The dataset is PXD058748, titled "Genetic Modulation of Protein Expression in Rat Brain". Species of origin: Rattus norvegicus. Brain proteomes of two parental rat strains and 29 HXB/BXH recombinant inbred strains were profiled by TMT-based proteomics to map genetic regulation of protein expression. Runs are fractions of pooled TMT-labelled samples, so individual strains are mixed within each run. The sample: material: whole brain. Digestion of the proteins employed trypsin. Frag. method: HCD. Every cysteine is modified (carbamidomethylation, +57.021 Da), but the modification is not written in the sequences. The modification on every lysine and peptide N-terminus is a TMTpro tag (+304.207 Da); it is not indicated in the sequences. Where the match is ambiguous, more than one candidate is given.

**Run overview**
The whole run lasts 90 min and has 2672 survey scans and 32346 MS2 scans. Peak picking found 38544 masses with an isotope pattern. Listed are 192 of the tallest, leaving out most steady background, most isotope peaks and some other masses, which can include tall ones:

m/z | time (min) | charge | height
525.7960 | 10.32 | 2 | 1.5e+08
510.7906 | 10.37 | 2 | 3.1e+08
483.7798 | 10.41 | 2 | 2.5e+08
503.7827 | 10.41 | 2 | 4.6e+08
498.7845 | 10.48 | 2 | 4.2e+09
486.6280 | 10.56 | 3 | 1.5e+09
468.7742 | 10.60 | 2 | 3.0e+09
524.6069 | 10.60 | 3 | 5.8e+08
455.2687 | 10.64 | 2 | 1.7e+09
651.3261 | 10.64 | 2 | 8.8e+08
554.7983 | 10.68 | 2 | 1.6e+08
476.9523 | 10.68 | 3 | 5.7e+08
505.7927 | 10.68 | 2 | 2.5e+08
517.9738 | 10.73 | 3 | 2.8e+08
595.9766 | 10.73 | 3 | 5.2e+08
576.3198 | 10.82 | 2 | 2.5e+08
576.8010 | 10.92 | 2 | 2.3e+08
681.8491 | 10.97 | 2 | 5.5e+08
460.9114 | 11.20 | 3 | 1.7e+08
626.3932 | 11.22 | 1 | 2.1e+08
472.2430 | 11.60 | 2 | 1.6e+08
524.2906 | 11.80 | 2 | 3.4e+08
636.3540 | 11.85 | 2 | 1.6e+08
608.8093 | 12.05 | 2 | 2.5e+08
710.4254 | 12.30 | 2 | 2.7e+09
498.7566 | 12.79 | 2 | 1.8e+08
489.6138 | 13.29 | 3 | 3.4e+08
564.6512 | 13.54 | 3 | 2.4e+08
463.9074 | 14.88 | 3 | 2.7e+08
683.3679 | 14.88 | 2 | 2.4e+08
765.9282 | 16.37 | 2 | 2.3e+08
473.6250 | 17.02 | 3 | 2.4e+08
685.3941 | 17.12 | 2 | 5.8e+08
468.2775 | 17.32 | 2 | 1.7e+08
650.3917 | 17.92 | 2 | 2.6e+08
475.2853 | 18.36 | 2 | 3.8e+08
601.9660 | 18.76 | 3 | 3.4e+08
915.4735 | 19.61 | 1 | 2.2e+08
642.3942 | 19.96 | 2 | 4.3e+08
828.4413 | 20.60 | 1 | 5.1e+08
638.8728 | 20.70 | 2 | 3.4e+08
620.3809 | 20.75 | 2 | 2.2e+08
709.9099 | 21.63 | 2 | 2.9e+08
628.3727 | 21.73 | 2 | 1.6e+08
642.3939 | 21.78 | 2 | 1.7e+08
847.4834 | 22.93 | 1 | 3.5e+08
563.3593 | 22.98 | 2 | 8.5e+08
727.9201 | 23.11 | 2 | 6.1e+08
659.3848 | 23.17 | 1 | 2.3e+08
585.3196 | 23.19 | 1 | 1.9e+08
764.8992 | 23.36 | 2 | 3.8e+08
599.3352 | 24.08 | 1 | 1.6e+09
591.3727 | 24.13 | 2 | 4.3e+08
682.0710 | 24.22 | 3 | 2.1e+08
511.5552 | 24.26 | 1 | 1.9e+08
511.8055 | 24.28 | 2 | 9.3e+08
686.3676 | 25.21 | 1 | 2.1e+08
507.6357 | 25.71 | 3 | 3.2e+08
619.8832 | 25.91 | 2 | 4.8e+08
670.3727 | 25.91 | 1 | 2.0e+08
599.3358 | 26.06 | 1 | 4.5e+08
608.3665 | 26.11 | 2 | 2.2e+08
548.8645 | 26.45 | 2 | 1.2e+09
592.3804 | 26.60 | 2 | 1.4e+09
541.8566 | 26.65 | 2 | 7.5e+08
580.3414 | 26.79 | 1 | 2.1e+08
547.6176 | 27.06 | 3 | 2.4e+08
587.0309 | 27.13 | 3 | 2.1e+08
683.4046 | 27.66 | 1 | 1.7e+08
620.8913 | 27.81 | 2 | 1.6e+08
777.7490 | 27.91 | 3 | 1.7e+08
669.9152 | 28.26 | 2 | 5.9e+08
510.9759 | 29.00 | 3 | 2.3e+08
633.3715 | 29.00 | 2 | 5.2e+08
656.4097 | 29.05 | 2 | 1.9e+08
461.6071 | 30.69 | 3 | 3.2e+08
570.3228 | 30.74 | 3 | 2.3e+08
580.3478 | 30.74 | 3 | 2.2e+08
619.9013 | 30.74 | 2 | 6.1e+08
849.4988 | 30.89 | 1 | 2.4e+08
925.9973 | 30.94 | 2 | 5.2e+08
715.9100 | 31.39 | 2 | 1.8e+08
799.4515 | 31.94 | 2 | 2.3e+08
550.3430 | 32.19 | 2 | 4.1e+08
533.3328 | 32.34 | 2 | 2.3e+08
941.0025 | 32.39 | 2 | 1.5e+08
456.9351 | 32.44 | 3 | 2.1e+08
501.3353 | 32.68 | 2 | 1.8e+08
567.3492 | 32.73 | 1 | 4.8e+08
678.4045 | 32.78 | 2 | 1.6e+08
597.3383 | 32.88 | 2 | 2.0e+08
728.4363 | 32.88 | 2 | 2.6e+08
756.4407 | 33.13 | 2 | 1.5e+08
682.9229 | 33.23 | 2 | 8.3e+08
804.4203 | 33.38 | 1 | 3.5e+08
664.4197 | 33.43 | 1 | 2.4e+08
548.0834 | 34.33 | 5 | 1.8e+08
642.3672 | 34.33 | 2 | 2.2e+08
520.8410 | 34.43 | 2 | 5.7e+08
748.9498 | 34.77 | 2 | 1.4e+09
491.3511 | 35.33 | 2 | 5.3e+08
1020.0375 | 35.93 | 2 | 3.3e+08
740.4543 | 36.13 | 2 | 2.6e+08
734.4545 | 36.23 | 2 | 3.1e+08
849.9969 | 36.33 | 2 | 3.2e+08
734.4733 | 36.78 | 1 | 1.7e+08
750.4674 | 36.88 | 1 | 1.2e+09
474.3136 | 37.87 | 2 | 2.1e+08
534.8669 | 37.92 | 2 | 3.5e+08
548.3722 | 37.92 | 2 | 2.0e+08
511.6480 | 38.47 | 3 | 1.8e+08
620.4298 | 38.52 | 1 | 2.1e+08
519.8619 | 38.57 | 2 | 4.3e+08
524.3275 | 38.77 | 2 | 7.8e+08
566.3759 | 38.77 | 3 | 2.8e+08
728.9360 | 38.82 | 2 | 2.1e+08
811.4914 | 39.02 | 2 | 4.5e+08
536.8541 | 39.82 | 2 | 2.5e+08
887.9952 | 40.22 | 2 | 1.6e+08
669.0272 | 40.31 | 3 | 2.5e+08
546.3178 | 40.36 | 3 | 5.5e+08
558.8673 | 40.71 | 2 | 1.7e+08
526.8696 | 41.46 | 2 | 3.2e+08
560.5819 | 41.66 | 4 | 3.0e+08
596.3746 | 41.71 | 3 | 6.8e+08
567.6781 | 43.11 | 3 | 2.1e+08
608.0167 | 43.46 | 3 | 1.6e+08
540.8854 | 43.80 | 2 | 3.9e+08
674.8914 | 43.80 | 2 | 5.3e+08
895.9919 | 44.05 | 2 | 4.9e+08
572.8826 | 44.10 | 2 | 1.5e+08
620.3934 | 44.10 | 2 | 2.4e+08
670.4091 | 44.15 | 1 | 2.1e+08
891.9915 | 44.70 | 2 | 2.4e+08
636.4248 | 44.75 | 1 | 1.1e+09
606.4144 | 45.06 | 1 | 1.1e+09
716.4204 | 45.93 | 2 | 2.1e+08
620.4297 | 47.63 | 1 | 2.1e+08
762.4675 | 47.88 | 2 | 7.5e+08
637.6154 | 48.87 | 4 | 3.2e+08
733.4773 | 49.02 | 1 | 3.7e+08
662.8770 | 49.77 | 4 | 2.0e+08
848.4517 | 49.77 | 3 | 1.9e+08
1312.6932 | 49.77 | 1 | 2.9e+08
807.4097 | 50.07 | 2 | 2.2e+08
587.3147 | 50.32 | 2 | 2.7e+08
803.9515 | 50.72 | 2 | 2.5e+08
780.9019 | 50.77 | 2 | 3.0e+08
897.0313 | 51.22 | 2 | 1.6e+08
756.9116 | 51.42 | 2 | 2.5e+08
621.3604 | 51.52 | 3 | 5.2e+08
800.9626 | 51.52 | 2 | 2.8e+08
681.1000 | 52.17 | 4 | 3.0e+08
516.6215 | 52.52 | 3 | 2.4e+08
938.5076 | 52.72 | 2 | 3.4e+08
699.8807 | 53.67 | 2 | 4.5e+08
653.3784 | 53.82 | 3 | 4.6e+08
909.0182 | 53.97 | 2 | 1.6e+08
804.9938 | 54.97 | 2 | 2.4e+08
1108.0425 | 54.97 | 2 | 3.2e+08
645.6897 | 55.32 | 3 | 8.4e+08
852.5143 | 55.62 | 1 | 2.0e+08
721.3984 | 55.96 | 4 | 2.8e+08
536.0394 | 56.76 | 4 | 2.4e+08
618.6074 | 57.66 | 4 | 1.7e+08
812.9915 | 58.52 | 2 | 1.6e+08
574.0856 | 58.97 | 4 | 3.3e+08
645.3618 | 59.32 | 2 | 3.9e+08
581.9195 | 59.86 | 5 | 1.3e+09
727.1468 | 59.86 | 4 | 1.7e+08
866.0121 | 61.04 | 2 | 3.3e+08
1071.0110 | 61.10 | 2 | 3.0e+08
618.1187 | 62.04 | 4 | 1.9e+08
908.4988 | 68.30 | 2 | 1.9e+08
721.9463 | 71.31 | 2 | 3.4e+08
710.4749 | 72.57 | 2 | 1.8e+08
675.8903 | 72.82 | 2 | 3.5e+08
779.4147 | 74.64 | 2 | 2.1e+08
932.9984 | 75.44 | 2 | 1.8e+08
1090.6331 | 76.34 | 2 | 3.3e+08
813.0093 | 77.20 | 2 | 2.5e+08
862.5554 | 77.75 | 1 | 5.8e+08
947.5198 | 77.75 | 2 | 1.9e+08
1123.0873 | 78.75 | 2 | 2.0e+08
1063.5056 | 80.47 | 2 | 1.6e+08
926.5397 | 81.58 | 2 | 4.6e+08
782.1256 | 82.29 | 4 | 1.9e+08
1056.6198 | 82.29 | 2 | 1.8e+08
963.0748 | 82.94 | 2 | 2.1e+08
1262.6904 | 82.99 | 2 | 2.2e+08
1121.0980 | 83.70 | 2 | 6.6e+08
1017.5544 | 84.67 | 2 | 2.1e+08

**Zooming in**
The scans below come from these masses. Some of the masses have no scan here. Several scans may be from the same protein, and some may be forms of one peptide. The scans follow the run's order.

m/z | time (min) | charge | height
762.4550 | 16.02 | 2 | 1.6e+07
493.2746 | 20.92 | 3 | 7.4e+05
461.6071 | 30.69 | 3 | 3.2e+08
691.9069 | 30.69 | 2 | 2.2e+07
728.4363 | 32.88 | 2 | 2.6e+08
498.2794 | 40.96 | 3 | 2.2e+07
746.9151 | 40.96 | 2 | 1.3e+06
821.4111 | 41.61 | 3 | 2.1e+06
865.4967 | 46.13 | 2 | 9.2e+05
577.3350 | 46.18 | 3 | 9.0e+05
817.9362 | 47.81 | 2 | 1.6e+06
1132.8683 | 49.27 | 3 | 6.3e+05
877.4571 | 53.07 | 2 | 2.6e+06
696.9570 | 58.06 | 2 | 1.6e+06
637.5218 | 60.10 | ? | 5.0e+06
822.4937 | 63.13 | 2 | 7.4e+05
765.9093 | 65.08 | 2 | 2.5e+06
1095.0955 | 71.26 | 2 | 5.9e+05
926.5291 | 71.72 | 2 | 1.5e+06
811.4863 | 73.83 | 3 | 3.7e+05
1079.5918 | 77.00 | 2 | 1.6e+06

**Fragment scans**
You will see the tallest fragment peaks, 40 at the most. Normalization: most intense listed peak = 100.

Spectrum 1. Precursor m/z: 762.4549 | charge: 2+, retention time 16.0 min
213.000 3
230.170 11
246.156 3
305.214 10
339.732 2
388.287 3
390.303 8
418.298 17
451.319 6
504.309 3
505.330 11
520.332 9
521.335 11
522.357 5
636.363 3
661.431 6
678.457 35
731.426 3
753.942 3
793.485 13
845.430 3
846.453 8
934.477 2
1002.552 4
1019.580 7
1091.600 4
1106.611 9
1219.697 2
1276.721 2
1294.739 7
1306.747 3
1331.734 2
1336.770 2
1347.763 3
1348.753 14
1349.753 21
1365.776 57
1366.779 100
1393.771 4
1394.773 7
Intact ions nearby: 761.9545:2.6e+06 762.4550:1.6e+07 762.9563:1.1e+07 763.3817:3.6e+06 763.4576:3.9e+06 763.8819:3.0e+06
Ranked matches: {"LSPEDRAK": "99%"}
Peaks accounted for:
213.000 3 ?
230.170 11 ?
246.156 3 ?
305.214 10 intact tag
339.732 2 ?
388.287 3 ?
390.303 8 a1
418.298 17 b1
451.319 6 y1
504.309 3 ?
505.330 11 b2
520.332 9 ?
521.335 11 ?
522.357 5 y2
636.363 3 ?
661.431 6 y3-NH3
678.457 35 y3
731.426 3 b4
753.942 3 p-NH3++
793.485 13 y4
845.430 3 ?
846.453 8 b5
934.477 2 ?
1002.552 4 b6
1019.580 7 y6
1091.600 4 ?
1106.611 9 y7
1219.697 2 ?
1276.721 2 ?
1294.739 7 ?
1306.747 3 ?
1331.734 2 ?
1336.770 2 ?
1347.763 3 ?
1348.753 14 ?
1349.753 21 ?
1365.776 57 ?
1366.779 100 ?
1393.771 4 ?
1394.773 7 ?

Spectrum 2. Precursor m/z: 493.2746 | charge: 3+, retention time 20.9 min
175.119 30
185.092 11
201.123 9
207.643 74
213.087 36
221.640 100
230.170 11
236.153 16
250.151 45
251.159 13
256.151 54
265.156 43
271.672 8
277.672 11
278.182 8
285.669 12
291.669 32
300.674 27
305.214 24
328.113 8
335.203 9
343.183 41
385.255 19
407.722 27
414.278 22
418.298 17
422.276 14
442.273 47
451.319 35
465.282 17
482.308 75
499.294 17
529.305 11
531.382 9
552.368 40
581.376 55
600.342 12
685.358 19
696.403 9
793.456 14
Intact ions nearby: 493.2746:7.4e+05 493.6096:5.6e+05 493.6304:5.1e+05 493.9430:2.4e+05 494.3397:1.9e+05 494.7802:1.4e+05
Ranked matches: {"HGADPDVPPLR": "99%"}
Peaks accounted for:
175.119 30 y1
185.092 11 internal-DP-CO
201.123 9 ?
207.643 74 ?
213.087 36 internal-DP
221.640 100 b1++
230.170 11 ?
236.153 16 ?
250.151 45 b2++
251.159 13 ?
256.151 54 ?
265.156 43 ?
271.672 8 ?
277.672 11 ?
278.182 8 ?
285.669 12 b3++
291.669 32 ?
300.674 27 ?
305.214 24 intact tag
328.113 8 internal-DPD
335.203 9 ?
343.183 41 b4++
385.255 19 y3
407.722 27 ?
414.278 22 a1
418.298 17 ?
422.276 14 ?
442.273 47 b1
451.319 35 ?
465.282 17 y4-NH3
482.308 75 y4
499.294 17 b2
529.305 11 ?
531.382 9 ?
552.368 40 ?
581.376 55 y5
600.342 12 ?
685.358 19 b4
696.403 9 y6
793.456 14 y7

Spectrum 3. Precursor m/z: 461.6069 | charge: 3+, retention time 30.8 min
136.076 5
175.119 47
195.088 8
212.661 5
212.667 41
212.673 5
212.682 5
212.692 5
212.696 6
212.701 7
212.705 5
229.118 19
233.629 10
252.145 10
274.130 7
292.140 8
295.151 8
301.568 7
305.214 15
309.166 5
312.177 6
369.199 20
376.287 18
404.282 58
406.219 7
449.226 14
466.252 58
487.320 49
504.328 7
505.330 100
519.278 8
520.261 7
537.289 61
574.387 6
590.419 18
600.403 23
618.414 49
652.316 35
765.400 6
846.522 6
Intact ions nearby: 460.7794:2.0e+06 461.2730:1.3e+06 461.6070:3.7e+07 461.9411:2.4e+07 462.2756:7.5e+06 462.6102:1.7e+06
Ranked matches: {"VTLLDFGASR": "90%"}
Peaks accounted for:
136.076 5 ?
175.119 47 y1
195.088 8 ?
212.661 5 ?
212.667 41 ?
212.673 5 ?
212.682 5 ?
212.692 5 ?
212.696 6 ?
212.701 7 ?
212.705 5 ?
229.118 19 internal-LD
233.629 10 ?
252.145 10 ?
274.130 7 ?
292.140 8 ?
295.151 8 ?
301.568 7 ?
305.214 15 intact tag
309.166 5 ?
312.177 6 ?
369.199 20 ?
376.287 18 a1
404.282 58 b1
406.219 7 ?
449.226 14 ?
466.252 58 ?
487.320 49 b2-H2O
504.328 7 ?
505.330 100 b2
519.278 8 ?
520.261 7 ?
537.289 61 ?
574.387 6 ?
590.419 18 a3
600.403 23 b3-H2O
618.414 49 b3
652.316 35 ?
765.400 6 ?
846.522 6 b5

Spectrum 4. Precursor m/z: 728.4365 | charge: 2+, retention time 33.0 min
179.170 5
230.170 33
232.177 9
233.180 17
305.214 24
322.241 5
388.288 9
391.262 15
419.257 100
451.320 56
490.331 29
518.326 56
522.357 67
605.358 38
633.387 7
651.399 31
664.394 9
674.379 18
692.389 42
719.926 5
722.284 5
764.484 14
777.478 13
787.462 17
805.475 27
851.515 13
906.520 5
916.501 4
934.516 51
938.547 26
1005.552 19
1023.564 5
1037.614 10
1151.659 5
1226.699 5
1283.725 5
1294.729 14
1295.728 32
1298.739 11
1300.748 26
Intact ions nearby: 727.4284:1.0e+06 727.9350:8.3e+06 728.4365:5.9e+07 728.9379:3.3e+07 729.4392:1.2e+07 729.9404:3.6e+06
Ranked matches: {"NVSSLEAK": "99%"}
Peaks accounted for:
179.170 5 ?
230.170 33 ?
232.177 9 ?
233.180 17 ?
305.214 24 intact tag
322.241 5 ?
388.288 9 ?
391.262 15 a1
419.257 100 b1
451.320 56 y1
490.331 29 a2
518.326 56 b2
522.357 67 y2
605.358 38 b3
633.387 7 y3-H2O
651.399 31 y3
664.394 9 a4
674.379 18 b4-H2O
692.389 42 b4
719.926 5 p-NH3++
722.284 5 ?
764.484 14 y4
777.478 13 a5
787.462 17 b5-H2O
805.475 27 b5
851.515 13 y5
906.520 5 a6
916.501 4 b6-H2O
934.516 51 b6
938.547 26 y6
1005.552 19 b7
1023.564 5 ?
1037.614 10 y7
1151.659 5 ?
1226.699 5 ?
1283.725 5 ?
1294.729 14 ?
1295.728 32 ?
1298.739 11 ?
1300.748 26 ?

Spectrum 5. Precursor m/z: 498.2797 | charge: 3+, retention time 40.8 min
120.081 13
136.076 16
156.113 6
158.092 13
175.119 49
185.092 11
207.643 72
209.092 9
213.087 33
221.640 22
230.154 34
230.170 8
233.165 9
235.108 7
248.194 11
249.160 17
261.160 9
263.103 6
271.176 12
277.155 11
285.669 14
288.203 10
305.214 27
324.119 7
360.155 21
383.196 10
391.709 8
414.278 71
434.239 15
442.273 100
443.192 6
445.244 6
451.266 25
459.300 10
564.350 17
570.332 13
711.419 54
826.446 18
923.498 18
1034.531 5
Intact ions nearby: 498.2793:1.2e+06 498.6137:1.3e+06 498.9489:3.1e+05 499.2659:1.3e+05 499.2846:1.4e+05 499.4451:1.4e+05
Ranked matches: {"HQPDFIYLR": "99%"}
Peaks accounted for:
120.081 13 immonium F
136.076 16 immonium Y
156.113 6 ?
158.092 13 y1-NH3
175.119 49 y1
185.092 11 internal-PD-CO
207.643 72 ?
209.092 9 ?
213.087 33 internal-PD
221.640 22 b1++
230.154 34 ?
230.170 8 ?
233.165 9 internal-FI-CO
235.108 7 internal-DF-CO
248.194 11 ?
249.160 17 ?
261.160 9 internal-FI
263.103 6 internal-DF
271.176 12 y2-NH3
277.155 11 b2-NH3++
285.669 14 b2++
288.203 10 y2
305.214 27 intact tag
324.119 7 ?
360.155 21 internal-PDF
383.196 10 b4-NH3++
391.709 8 b4++
414.278 71 a1
434.239 15 y3-NH3
442.273 100 b1
443.192 6 ?
445.244 6 ?
451.266 25 y3
459.300 10 ?
564.350 17 y4
570.332 13 b2
711.419 54 y5
826.446 18 y6
923.498 18 y7
1034.531 5 y8-NH3

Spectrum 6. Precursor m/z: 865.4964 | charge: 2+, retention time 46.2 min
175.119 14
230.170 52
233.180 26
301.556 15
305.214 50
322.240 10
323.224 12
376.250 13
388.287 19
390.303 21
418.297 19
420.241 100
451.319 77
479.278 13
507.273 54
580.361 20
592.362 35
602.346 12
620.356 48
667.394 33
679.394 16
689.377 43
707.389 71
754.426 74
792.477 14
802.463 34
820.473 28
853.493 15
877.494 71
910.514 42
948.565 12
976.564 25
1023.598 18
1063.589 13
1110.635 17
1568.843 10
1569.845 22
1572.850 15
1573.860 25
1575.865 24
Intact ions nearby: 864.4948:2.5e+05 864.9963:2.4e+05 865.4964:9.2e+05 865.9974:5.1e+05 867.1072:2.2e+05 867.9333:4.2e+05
Ranked matches: {"DSLSLGVSSEK": "99%"}
Peaks accounted for:
175.119 14 ?
230.170 52 ?
233.180 26 ?
301.556 15 ?
305.214 50 intact tag
322.240 10 ?
323.224 12 ?
376.250 13 ?
388.287 19 ?
390.303 21 ?
418.297 19 ?
420.241 100 b1
451.319 77 y1
479.278 13 a2
507.273 54 b2
580.361 20 y2
592.362 35 a3
602.346 12 b3-H2O
620.356 48 b3
667.394 33 y3
679.394 16 a4
689.377 43 b4-H2O
707.389 71 b4
754.426 74 y4
792.477 14 a5
802.463 34 b5-H2O
820.473 28 b5
853.493 15 y5
877.494 71 b6
910.514 42 y6
948.565 12 a7
976.564 25 b7
1023.598 18 y7
1063.589 13 b8
1110.635 17 y8
1568.843 10 ?
1569.845 22 ?
1572.850 15 ?
1573.860 25 ?
1575.865 24 ?

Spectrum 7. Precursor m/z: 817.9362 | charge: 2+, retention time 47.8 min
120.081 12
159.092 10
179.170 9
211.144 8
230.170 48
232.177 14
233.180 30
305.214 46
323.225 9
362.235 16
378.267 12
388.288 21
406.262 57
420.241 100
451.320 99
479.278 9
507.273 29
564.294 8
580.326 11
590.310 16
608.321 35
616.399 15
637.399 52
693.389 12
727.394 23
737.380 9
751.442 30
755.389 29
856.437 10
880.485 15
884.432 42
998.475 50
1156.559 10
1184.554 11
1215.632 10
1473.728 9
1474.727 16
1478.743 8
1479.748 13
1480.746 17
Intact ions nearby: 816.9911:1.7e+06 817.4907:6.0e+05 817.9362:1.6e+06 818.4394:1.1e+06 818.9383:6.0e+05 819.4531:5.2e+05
Ranked matches: {"DSTFENWK": "99%"}
Peaks accounted for:
120.081 12 immonium F
159.092 10 immonium W
179.170 9 ?
211.144 8 ?
230.170 48 ?
232.177 14 ?
233.180 30 ?
305.214 46 intact tag
323.225 9 ?
362.235 16 ?
378.267 12 ?
388.288 21 ?
406.262 57 ?
420.241 100 b1
451.320 99 y1
479.278 9 a2
507.273 29 b2
564.294 8 ?
580.326 11 a3
590.310 16 b3-H2O
608.321 35 b3
616.399 15 ?
637.399 52 y2
693.389 12 ?
727.394 23 a4
737.380 9 b4-H2O
751.442 30 y3
755.389 29 b4
856.437 10 a5
880.485 15 y4
884.432 42 b5
998.475 50 b6
1156.559 10 a7
1184.554 11 b7
1215.632 10 y7
1473.728 9 ?
1474.727 16 ?
1478.743 8 ?
1479.748 13 ?
1480.746 17 ?

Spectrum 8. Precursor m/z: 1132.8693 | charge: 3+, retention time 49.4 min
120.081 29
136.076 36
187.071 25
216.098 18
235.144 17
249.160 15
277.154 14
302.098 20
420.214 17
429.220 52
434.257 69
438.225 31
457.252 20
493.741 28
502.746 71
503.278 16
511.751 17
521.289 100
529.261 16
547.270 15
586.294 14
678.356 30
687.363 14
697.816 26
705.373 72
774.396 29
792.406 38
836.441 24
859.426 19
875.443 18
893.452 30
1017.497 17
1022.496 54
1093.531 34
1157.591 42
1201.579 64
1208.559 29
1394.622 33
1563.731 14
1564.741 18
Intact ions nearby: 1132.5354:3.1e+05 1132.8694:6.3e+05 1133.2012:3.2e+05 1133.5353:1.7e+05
Ranked matches: {"ESPSSTEADGELYVFNTPSGTSSVEAQM(ox)R": "90%"}
Peaks accounted for:
120.081 29 immonium F
136.076 36 immonium Y
187.071 25 internal-AD
216.098 18 internal-NT
235.144 17 ?
249.160 15 internal-LY-CO
277.154 14 internal-LY
302.098 20 internal-DGE
420.214 17 ?
429.220 52 ?
434.257 69 b1
438.225 31 ?
457.252 20 y4-CH4SO
493.741 28 ?
502.746 71 ?
503.278 16 b2-H2O
511.751 17 ?
521.289 100 b2
529.261 16 ?
547.270 15 ?
586.294 14 y5-CH4SO
678.356 30 ?
687.363 14 b4-H2O
697.816 26 ?
705.373 72 b4
774.396 29 b5-H2O
792.406 38 b5
836.441 24 ?
859.426 19 y8-CH4SO
875.443 18 b6-H2O
893.452 30 b6
1017.497 17 y10-CH4SO
1022.496 54 b7
1093.531 34 b8
1157.591 42 ?
1201.579 64 y12-CH4SO
1208.559 29 b9
1394.622 33 b11
1563.731 14 y15-CH4SO
1564.741 18 y15-CH4SO iso1

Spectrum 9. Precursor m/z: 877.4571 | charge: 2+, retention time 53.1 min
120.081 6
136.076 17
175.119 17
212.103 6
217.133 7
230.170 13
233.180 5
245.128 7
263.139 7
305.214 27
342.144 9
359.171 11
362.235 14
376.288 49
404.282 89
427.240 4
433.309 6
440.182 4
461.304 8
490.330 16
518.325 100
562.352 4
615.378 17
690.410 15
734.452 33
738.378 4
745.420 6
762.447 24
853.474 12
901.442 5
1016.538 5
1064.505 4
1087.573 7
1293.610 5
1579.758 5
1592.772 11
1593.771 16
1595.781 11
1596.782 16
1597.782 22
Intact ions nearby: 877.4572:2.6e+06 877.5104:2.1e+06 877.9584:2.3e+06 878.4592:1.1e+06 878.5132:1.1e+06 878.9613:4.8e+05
Ranked matches: {"GVTQYYAYVTER": "99%"}
Peaks accounted for:
120.081 6 ?
136.076 17 immonium Y
175.119 17 y1
212.103 6 ?
217.133 7 ?
230.170 13 ?
233.180 5 ?
245.128 7 ?
263.139 7 ?
305.214 27 intact tag
342.144 9 ?
359.171 11 ?
362.235 14 b1
376.288 49 ?
404.282 89 ?
427.240 4 ?
433.309 6 a2
440.182 4 ?
461.304 8 b2
490.330 16 ?
518.325 100 ?
562.352 4 b3
615.378 17 ?
690.410 15 b4
734.452 33 ?
738.378 4 y6
745.420 6 ?
762.447 24 ?
853.474 12 b5
901.442 5 y7
1016.538 5 b6
1064.505 4 y8
1087.573 7 b7
1293.610 5 y10
1579.758 5 ?
1592.772 11 ?
1593.771 16 ?
1595.781 11 ?
1596.782 16 ?
1597.782 22 ?

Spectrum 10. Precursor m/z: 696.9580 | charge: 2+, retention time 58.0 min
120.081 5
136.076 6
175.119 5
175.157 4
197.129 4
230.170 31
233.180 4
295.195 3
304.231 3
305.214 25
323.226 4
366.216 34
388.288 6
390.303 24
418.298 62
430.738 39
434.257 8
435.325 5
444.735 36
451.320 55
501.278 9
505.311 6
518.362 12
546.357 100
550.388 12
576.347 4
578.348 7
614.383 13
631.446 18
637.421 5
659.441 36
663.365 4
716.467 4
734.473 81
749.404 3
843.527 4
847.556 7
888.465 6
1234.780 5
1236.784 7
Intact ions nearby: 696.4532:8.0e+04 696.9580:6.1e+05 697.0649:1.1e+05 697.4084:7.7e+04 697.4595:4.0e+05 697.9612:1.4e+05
Ranked matches: {"LQIPSVK": "99%"}
Peaks accounted for:
120.081 5 ?
136.076 6 ?
175.119 5 ?
175.157 4 ?
197.129 4 ?
230.170 31 ?
233.180 4 ?
295.195 3 ?
304.231 3 ?
305.214 25 intact tag
323.226 4 ?
366.216 34 ?
388.288 6 ?
390.303 24 a1
418.298 62 b1
430.738 39 ?
434.257 8 ?
435.325 5 ?
444.735 36 ?
451.320 55 y1
501.278 9 ?
505.311 6 ?
518.362 12 a2
546.357 100 b2
550.388 12 y2
576.347 4 ?
578.348 7 ?
614.383 13 ?
631.446 18 a3
637.421 5 y3
659.441 36 b3
663.365 4 ?
716.467 4 y4-H2O
734.473 81 y4
749.404 3 ?
843.527 4 b5
847.556 7 y5
888.465 6 ?
1234.780 5 ?
1236.784 7 ?

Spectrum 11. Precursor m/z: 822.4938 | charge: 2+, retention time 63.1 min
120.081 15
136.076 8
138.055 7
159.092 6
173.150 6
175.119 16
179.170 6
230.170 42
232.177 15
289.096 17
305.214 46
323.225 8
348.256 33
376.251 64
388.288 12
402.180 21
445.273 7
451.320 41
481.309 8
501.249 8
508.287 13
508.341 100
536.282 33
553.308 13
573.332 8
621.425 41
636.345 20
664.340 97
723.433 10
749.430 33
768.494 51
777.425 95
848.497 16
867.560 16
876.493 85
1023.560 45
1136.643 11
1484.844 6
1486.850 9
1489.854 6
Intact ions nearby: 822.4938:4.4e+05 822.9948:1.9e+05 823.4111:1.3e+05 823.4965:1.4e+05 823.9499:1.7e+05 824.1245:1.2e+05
Ranked matches: {"ACQLVFIGK": "99%"}
Peaks accounted for:
120.081 15 immonium F
136.076 8 ?
138.055 7 ?
159.092 6 ?
173.150 6 ?
175.119 16 ?
179.170 6 ?
230.170 42 ?
232.177 15 ?
289.096 17 internal-CQ
305.214 46 intact tag
323.225 8 ?
348.256 33 a1
376.251 64 b1
388.288 12 ?
402.180 21 internal-CQL
445.273 7 ?
451.320 41 y1
481.309 8 ?
501.249 8 internal-CQLV
508.287 13 a2
508.341 100 y2
536.282 33 b2
553.308 13 ?
573.332 8 ?
621.425 41 y3
636.345 20 a3
664.340 97 b3
723.433 10 ?
749.430 33 a4
768.494 51 y4
777.425 95 b4
848.497 16 a5
867.560 16 y5
876.493 85 b5
1023.560 45 b6
1136.643 11 b7
1484.844 6 ?
1486.850 9 ?
1489.854 6 ?

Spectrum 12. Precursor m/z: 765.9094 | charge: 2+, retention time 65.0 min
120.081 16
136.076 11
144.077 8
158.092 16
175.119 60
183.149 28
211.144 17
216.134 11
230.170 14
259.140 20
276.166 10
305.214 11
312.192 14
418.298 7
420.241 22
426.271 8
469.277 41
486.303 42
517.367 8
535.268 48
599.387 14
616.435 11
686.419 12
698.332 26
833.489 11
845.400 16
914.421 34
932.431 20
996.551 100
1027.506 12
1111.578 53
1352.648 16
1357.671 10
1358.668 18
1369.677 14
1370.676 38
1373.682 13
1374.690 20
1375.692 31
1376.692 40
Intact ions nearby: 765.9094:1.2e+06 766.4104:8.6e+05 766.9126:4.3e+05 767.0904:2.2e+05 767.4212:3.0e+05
Ranked matches: {"DDYFSLPITR": "99%"}
Peaks accounted for:
120.081 16 immonium F
136.076 11 immonium Y
144.077 8 ?
158.092 16 y1-NH3
175.119 60 y1
183.149 28 internal-LP-CO
211.144 17 internal-LP
216.134 11 ?
230.170 14 ?
259.140 20 y2-NH3
276.166 10 y2
305.214 11 intact tag
312.192 14 internal-PIT
418.298 7 ?
420.241 22 b1
426.271 8 ?
469.277 41 y4-NH3
486.303 42 y4
517.367 8 ?
535.268 48 b2
599.387 14 y5
616.435 11 ?
686.419 12 y6
698.332 26 b3
833.489 11 y7
845.400 16 b4
914.421 34 b5-H2O
932.431 20 b5
996.551 100 y8
1027.506 12 b6-H2O
1111.578 53 y9
1352.648 16 ?
1357.671 10 ?
1358.668 18 ?
1369.677 14 ?
1370.676 38 ?
1373.682 13 ?
1374.690 20 ?
1375.692 31 ?
1376.692 40 ?

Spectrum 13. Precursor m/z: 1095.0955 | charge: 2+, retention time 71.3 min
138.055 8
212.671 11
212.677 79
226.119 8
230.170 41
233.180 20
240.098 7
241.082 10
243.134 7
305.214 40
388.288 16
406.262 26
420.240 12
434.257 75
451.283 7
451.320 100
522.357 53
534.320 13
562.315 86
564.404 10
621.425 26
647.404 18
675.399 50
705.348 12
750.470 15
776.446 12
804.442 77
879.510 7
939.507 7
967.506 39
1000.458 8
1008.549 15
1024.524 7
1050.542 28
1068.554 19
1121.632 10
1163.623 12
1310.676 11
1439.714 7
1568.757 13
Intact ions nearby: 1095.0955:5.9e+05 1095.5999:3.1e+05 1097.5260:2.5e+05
Ranked matches: {"EQLEYTIEEEVAK": "99%"}
Peaks accounted for:
138.055 8 ?
212.671 11 ?
212.677 79 ?
226.119 8 ?
230.170 41 ?
233.180 20 ?
240.098 7 ?
241.082 10 ?
243.134 7 internal-LE
305.214 40 intact tag
388.288 16 ?
406.262 26 a1
420.240 12 ?
434.257 75 b1
451.283 7 ?
451.320 100 y1
522.357 53 y2
534.320 13 a2
562.315 86 b2
564.404 10 ?
621.425 26 y3
647.404 18 a3
675.399 50 b3
705.348 12 ?
750.470 15 y4
776.446 12 a4
804.442 77 b4
879.510 7 y5
939.507 7 a5
967.506 39 b5
1000.458 8 ?
1008.549 15 y6
1024.524 7 ?
1050.542 28 b6-H2O
1068.554 19 b6
1121.632 10 y7
1163.623 12 b7-H2O
1310.676 11 b8
1439.714 7 b9
1568.757 13 b10

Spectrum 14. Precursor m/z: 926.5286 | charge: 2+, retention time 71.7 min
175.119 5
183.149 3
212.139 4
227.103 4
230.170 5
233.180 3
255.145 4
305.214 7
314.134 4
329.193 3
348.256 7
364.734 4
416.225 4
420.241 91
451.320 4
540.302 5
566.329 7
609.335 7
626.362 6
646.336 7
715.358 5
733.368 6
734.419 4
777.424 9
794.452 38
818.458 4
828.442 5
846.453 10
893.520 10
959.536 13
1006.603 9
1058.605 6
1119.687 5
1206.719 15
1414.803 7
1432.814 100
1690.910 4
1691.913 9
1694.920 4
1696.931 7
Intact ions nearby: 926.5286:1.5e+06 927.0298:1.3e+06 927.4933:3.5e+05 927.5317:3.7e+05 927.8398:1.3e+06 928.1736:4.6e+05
Ranked matches: {"DPESLLVPAPLSGPR": "99%"}
Peaks accounted for:
175.119 5 y1
183.149 3 ?
212.139 4 ?
227.103 4 internal-PE
230.170 5 ?
233.180 3 ?
255.145 4 y2-NH3
305.214 7 intact tag
314.134 4 internal-PES
329.193 3 y3
348.256 7 ?
364.734 4 ?
416.225 4 y4
420.241 91 b1
451.320 4 ?
540.302 5 internal-PESLL
566.329 7 ?
609.335 7 y6-NH3
626.362 6 y6
646.336 7 b3
715.358 5 b4-H2O
733.368 6 b4
734.419 4 ?
777.424 9 y8-NH3
794.452 38 y8
818.458 4 a5
828.442 5 b5-H2O
846.453 10 b5
893.520 10 y9
959.536 13 b6
1006.603 9 y10
1058.605 6 b7
1119.687 5 y11
1206.719 15 y12
1414.803 7 y14-H2O
1432.814 100 y14
1690.910 4 ?
1691.913 9 ?
1694.920 4 ?
1696.931 7 ?

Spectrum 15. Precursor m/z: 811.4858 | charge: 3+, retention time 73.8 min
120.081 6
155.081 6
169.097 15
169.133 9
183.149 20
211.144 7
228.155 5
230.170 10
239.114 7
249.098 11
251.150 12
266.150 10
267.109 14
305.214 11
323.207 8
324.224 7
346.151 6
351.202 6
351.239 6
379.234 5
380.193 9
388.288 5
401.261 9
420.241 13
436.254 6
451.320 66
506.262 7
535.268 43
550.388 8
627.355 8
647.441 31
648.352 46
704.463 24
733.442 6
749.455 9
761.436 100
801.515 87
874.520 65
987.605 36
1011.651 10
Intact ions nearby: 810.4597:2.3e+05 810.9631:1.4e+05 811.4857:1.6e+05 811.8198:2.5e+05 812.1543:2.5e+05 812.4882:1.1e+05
Ranked matches: {"DDILIIHEPAPLPGPVK": "99%"}
Peaks accounted for:
120.081 6 ?
155.081 6 internal-PG
169.097 15 internal-PA
169.133 9 ?
183.149 20 internal-PL-CO
211.144 7 internal-PL
228.155 5 ?
230.170 10 ?
239.114 7 internal-HE-CO
249.098 11 internal-HE-H2O
251.150 12 internal-IH
266.150 10 internal-PAP
267.109 14 internal-HE
305.214 11 intact tag
323.207 8 ?
324.224 7 y3++
346.151 6 ?
351.202 6 internal-PGPV
351.239 6 ?
379.234 5 internal-PAPL
380.193 9 internal-IHE
388.288 5 ?
401.261 9 y5++
420.241 13 b1
436.254 6 ?
451.320 66 y1
506.262 7 ?
535.268 43 b2
550.388 8 y2
627.355 8 b8++
647.441 31 y3
648.352 46 b3
704.463 24 y4
733.442 6 a4
749.455 9 ?
761.436 100 b4
801.515 87 y5
874.520 65 b5
987.605 36 b6
1011.651 10 y7

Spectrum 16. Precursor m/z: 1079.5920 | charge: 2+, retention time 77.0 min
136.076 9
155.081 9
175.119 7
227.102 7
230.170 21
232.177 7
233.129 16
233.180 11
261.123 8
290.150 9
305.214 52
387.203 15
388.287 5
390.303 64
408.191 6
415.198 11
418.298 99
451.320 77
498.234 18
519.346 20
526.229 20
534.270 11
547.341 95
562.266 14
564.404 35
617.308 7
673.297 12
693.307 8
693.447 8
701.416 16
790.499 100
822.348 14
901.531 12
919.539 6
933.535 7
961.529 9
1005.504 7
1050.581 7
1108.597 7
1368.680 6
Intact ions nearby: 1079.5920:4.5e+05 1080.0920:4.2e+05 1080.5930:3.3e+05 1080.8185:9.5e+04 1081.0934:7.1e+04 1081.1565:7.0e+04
Ranked matches: {"IEPGPYFMEPEIK": "99%"}
Peaks accounted for:
136.076 9 immonium Y
155.081 9 internal-PG
175.119 7 ?
227.102 7 internal-EP
230.170 21 ?
232.177 7 ?
233.129 16 internal-PY-CO
233.180 11 ?
261.123 8 internal-PY
290.150 9 ?
305.214 52 intact tag
387.203 15 ?
388.287 5 ?
390.303 64 a1
408.191 6 internal-PYF
415.198 11 internal-PGPY
418.298 99 b1
451.320 77 y1
498.234 18 ?
519.346 20 a2
526.229 20 ?
534.270 11 ?
547.341 95 b2
562.266 14 internal-PGPYF
564.404 35 y2
617.308 7 ?
673.297 12 ?
693.307 8 internal-PGPYFM
693.447 8 y3
701.416 16 b4
790.499 100 y4
822.348 14 ?
901.531 12 y5-H2O
919.539 6 y5
933.535 7 a6
961.529 9 b6
1005.504 7 ?
1050.581 7 y6
1108.597 7 b7
1368.680 6 b9

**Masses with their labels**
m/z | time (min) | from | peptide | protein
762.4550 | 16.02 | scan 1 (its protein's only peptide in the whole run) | LSPEDRAK | Uchl1 (rests on one peptide)
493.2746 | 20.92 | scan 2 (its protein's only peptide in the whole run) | HGADPDVPPLR | Celf5 (rests on one peptide)
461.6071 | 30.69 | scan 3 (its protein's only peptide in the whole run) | VTLLDFGASR | Coq8b (rests on one peptide)
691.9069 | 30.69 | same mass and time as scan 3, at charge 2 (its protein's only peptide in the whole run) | VTLLDFGASR | Coq8b (rests on one peptide)
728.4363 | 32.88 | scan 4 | NVSSLEAK | Amph
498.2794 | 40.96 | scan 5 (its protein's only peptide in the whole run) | HQPDFIYLR | Slc4a4 (or a close relative) (rests on one peptide)
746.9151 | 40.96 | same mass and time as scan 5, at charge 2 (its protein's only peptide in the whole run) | HQPDFIYLR | Slc4a4 (or a close relative) (rests on one peptide)
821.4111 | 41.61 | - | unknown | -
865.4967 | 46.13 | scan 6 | DSLSLGVSSEK | Atg2b
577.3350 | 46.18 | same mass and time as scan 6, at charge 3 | DSLSLGVSSEK | Atg2b
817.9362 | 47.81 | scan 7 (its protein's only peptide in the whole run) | DSTFENWK | Cox16 (rests on one peptide)
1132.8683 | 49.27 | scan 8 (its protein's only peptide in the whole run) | ESPSSTEADGELYVFNTPSGTSSVEAQM(ox)R | Gab1 (rests on one peptide)
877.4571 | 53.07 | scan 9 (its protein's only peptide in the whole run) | GVTQYYAYVTER | Ddx6 (rests on one peptide)
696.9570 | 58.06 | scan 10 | LQIPSVK | KIAA1549 homolog (D3Z9D0)
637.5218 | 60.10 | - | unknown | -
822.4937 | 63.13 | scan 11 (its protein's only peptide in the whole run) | ACQLVFIGK | Zng1 (rests on one peptide)
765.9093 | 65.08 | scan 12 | DDYFSLPITR | Atg2b
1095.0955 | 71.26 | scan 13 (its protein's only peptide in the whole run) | EQLEYTIEEEVAK | Nalcn (rests on one peptide)
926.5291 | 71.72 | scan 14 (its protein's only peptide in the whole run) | DPESLLVPAPLSGPR | Smg8 (rests on one peptide)
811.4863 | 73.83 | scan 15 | DDILIIHEPAPLPGPVK | KIAA1549 homolog (D3Z9D0)
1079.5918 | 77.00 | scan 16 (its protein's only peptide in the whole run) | IEPGPYFMEPEIK | Hecw2 (rests on one peptide)

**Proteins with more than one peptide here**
- Scans 6 and 12: 2 peptides of Autophagy related 2B (Atg2b, F1MAF8). These scans cover residues 378-388 and 1521-1530 of its 2076 residues.
- Scans 10 and 15: 2 peptides of KIAA1549 homolog (Kiaa1549, D3Z9D0). These scans cover residues 1331-1337 and 1352-1368 of its 1937 residues.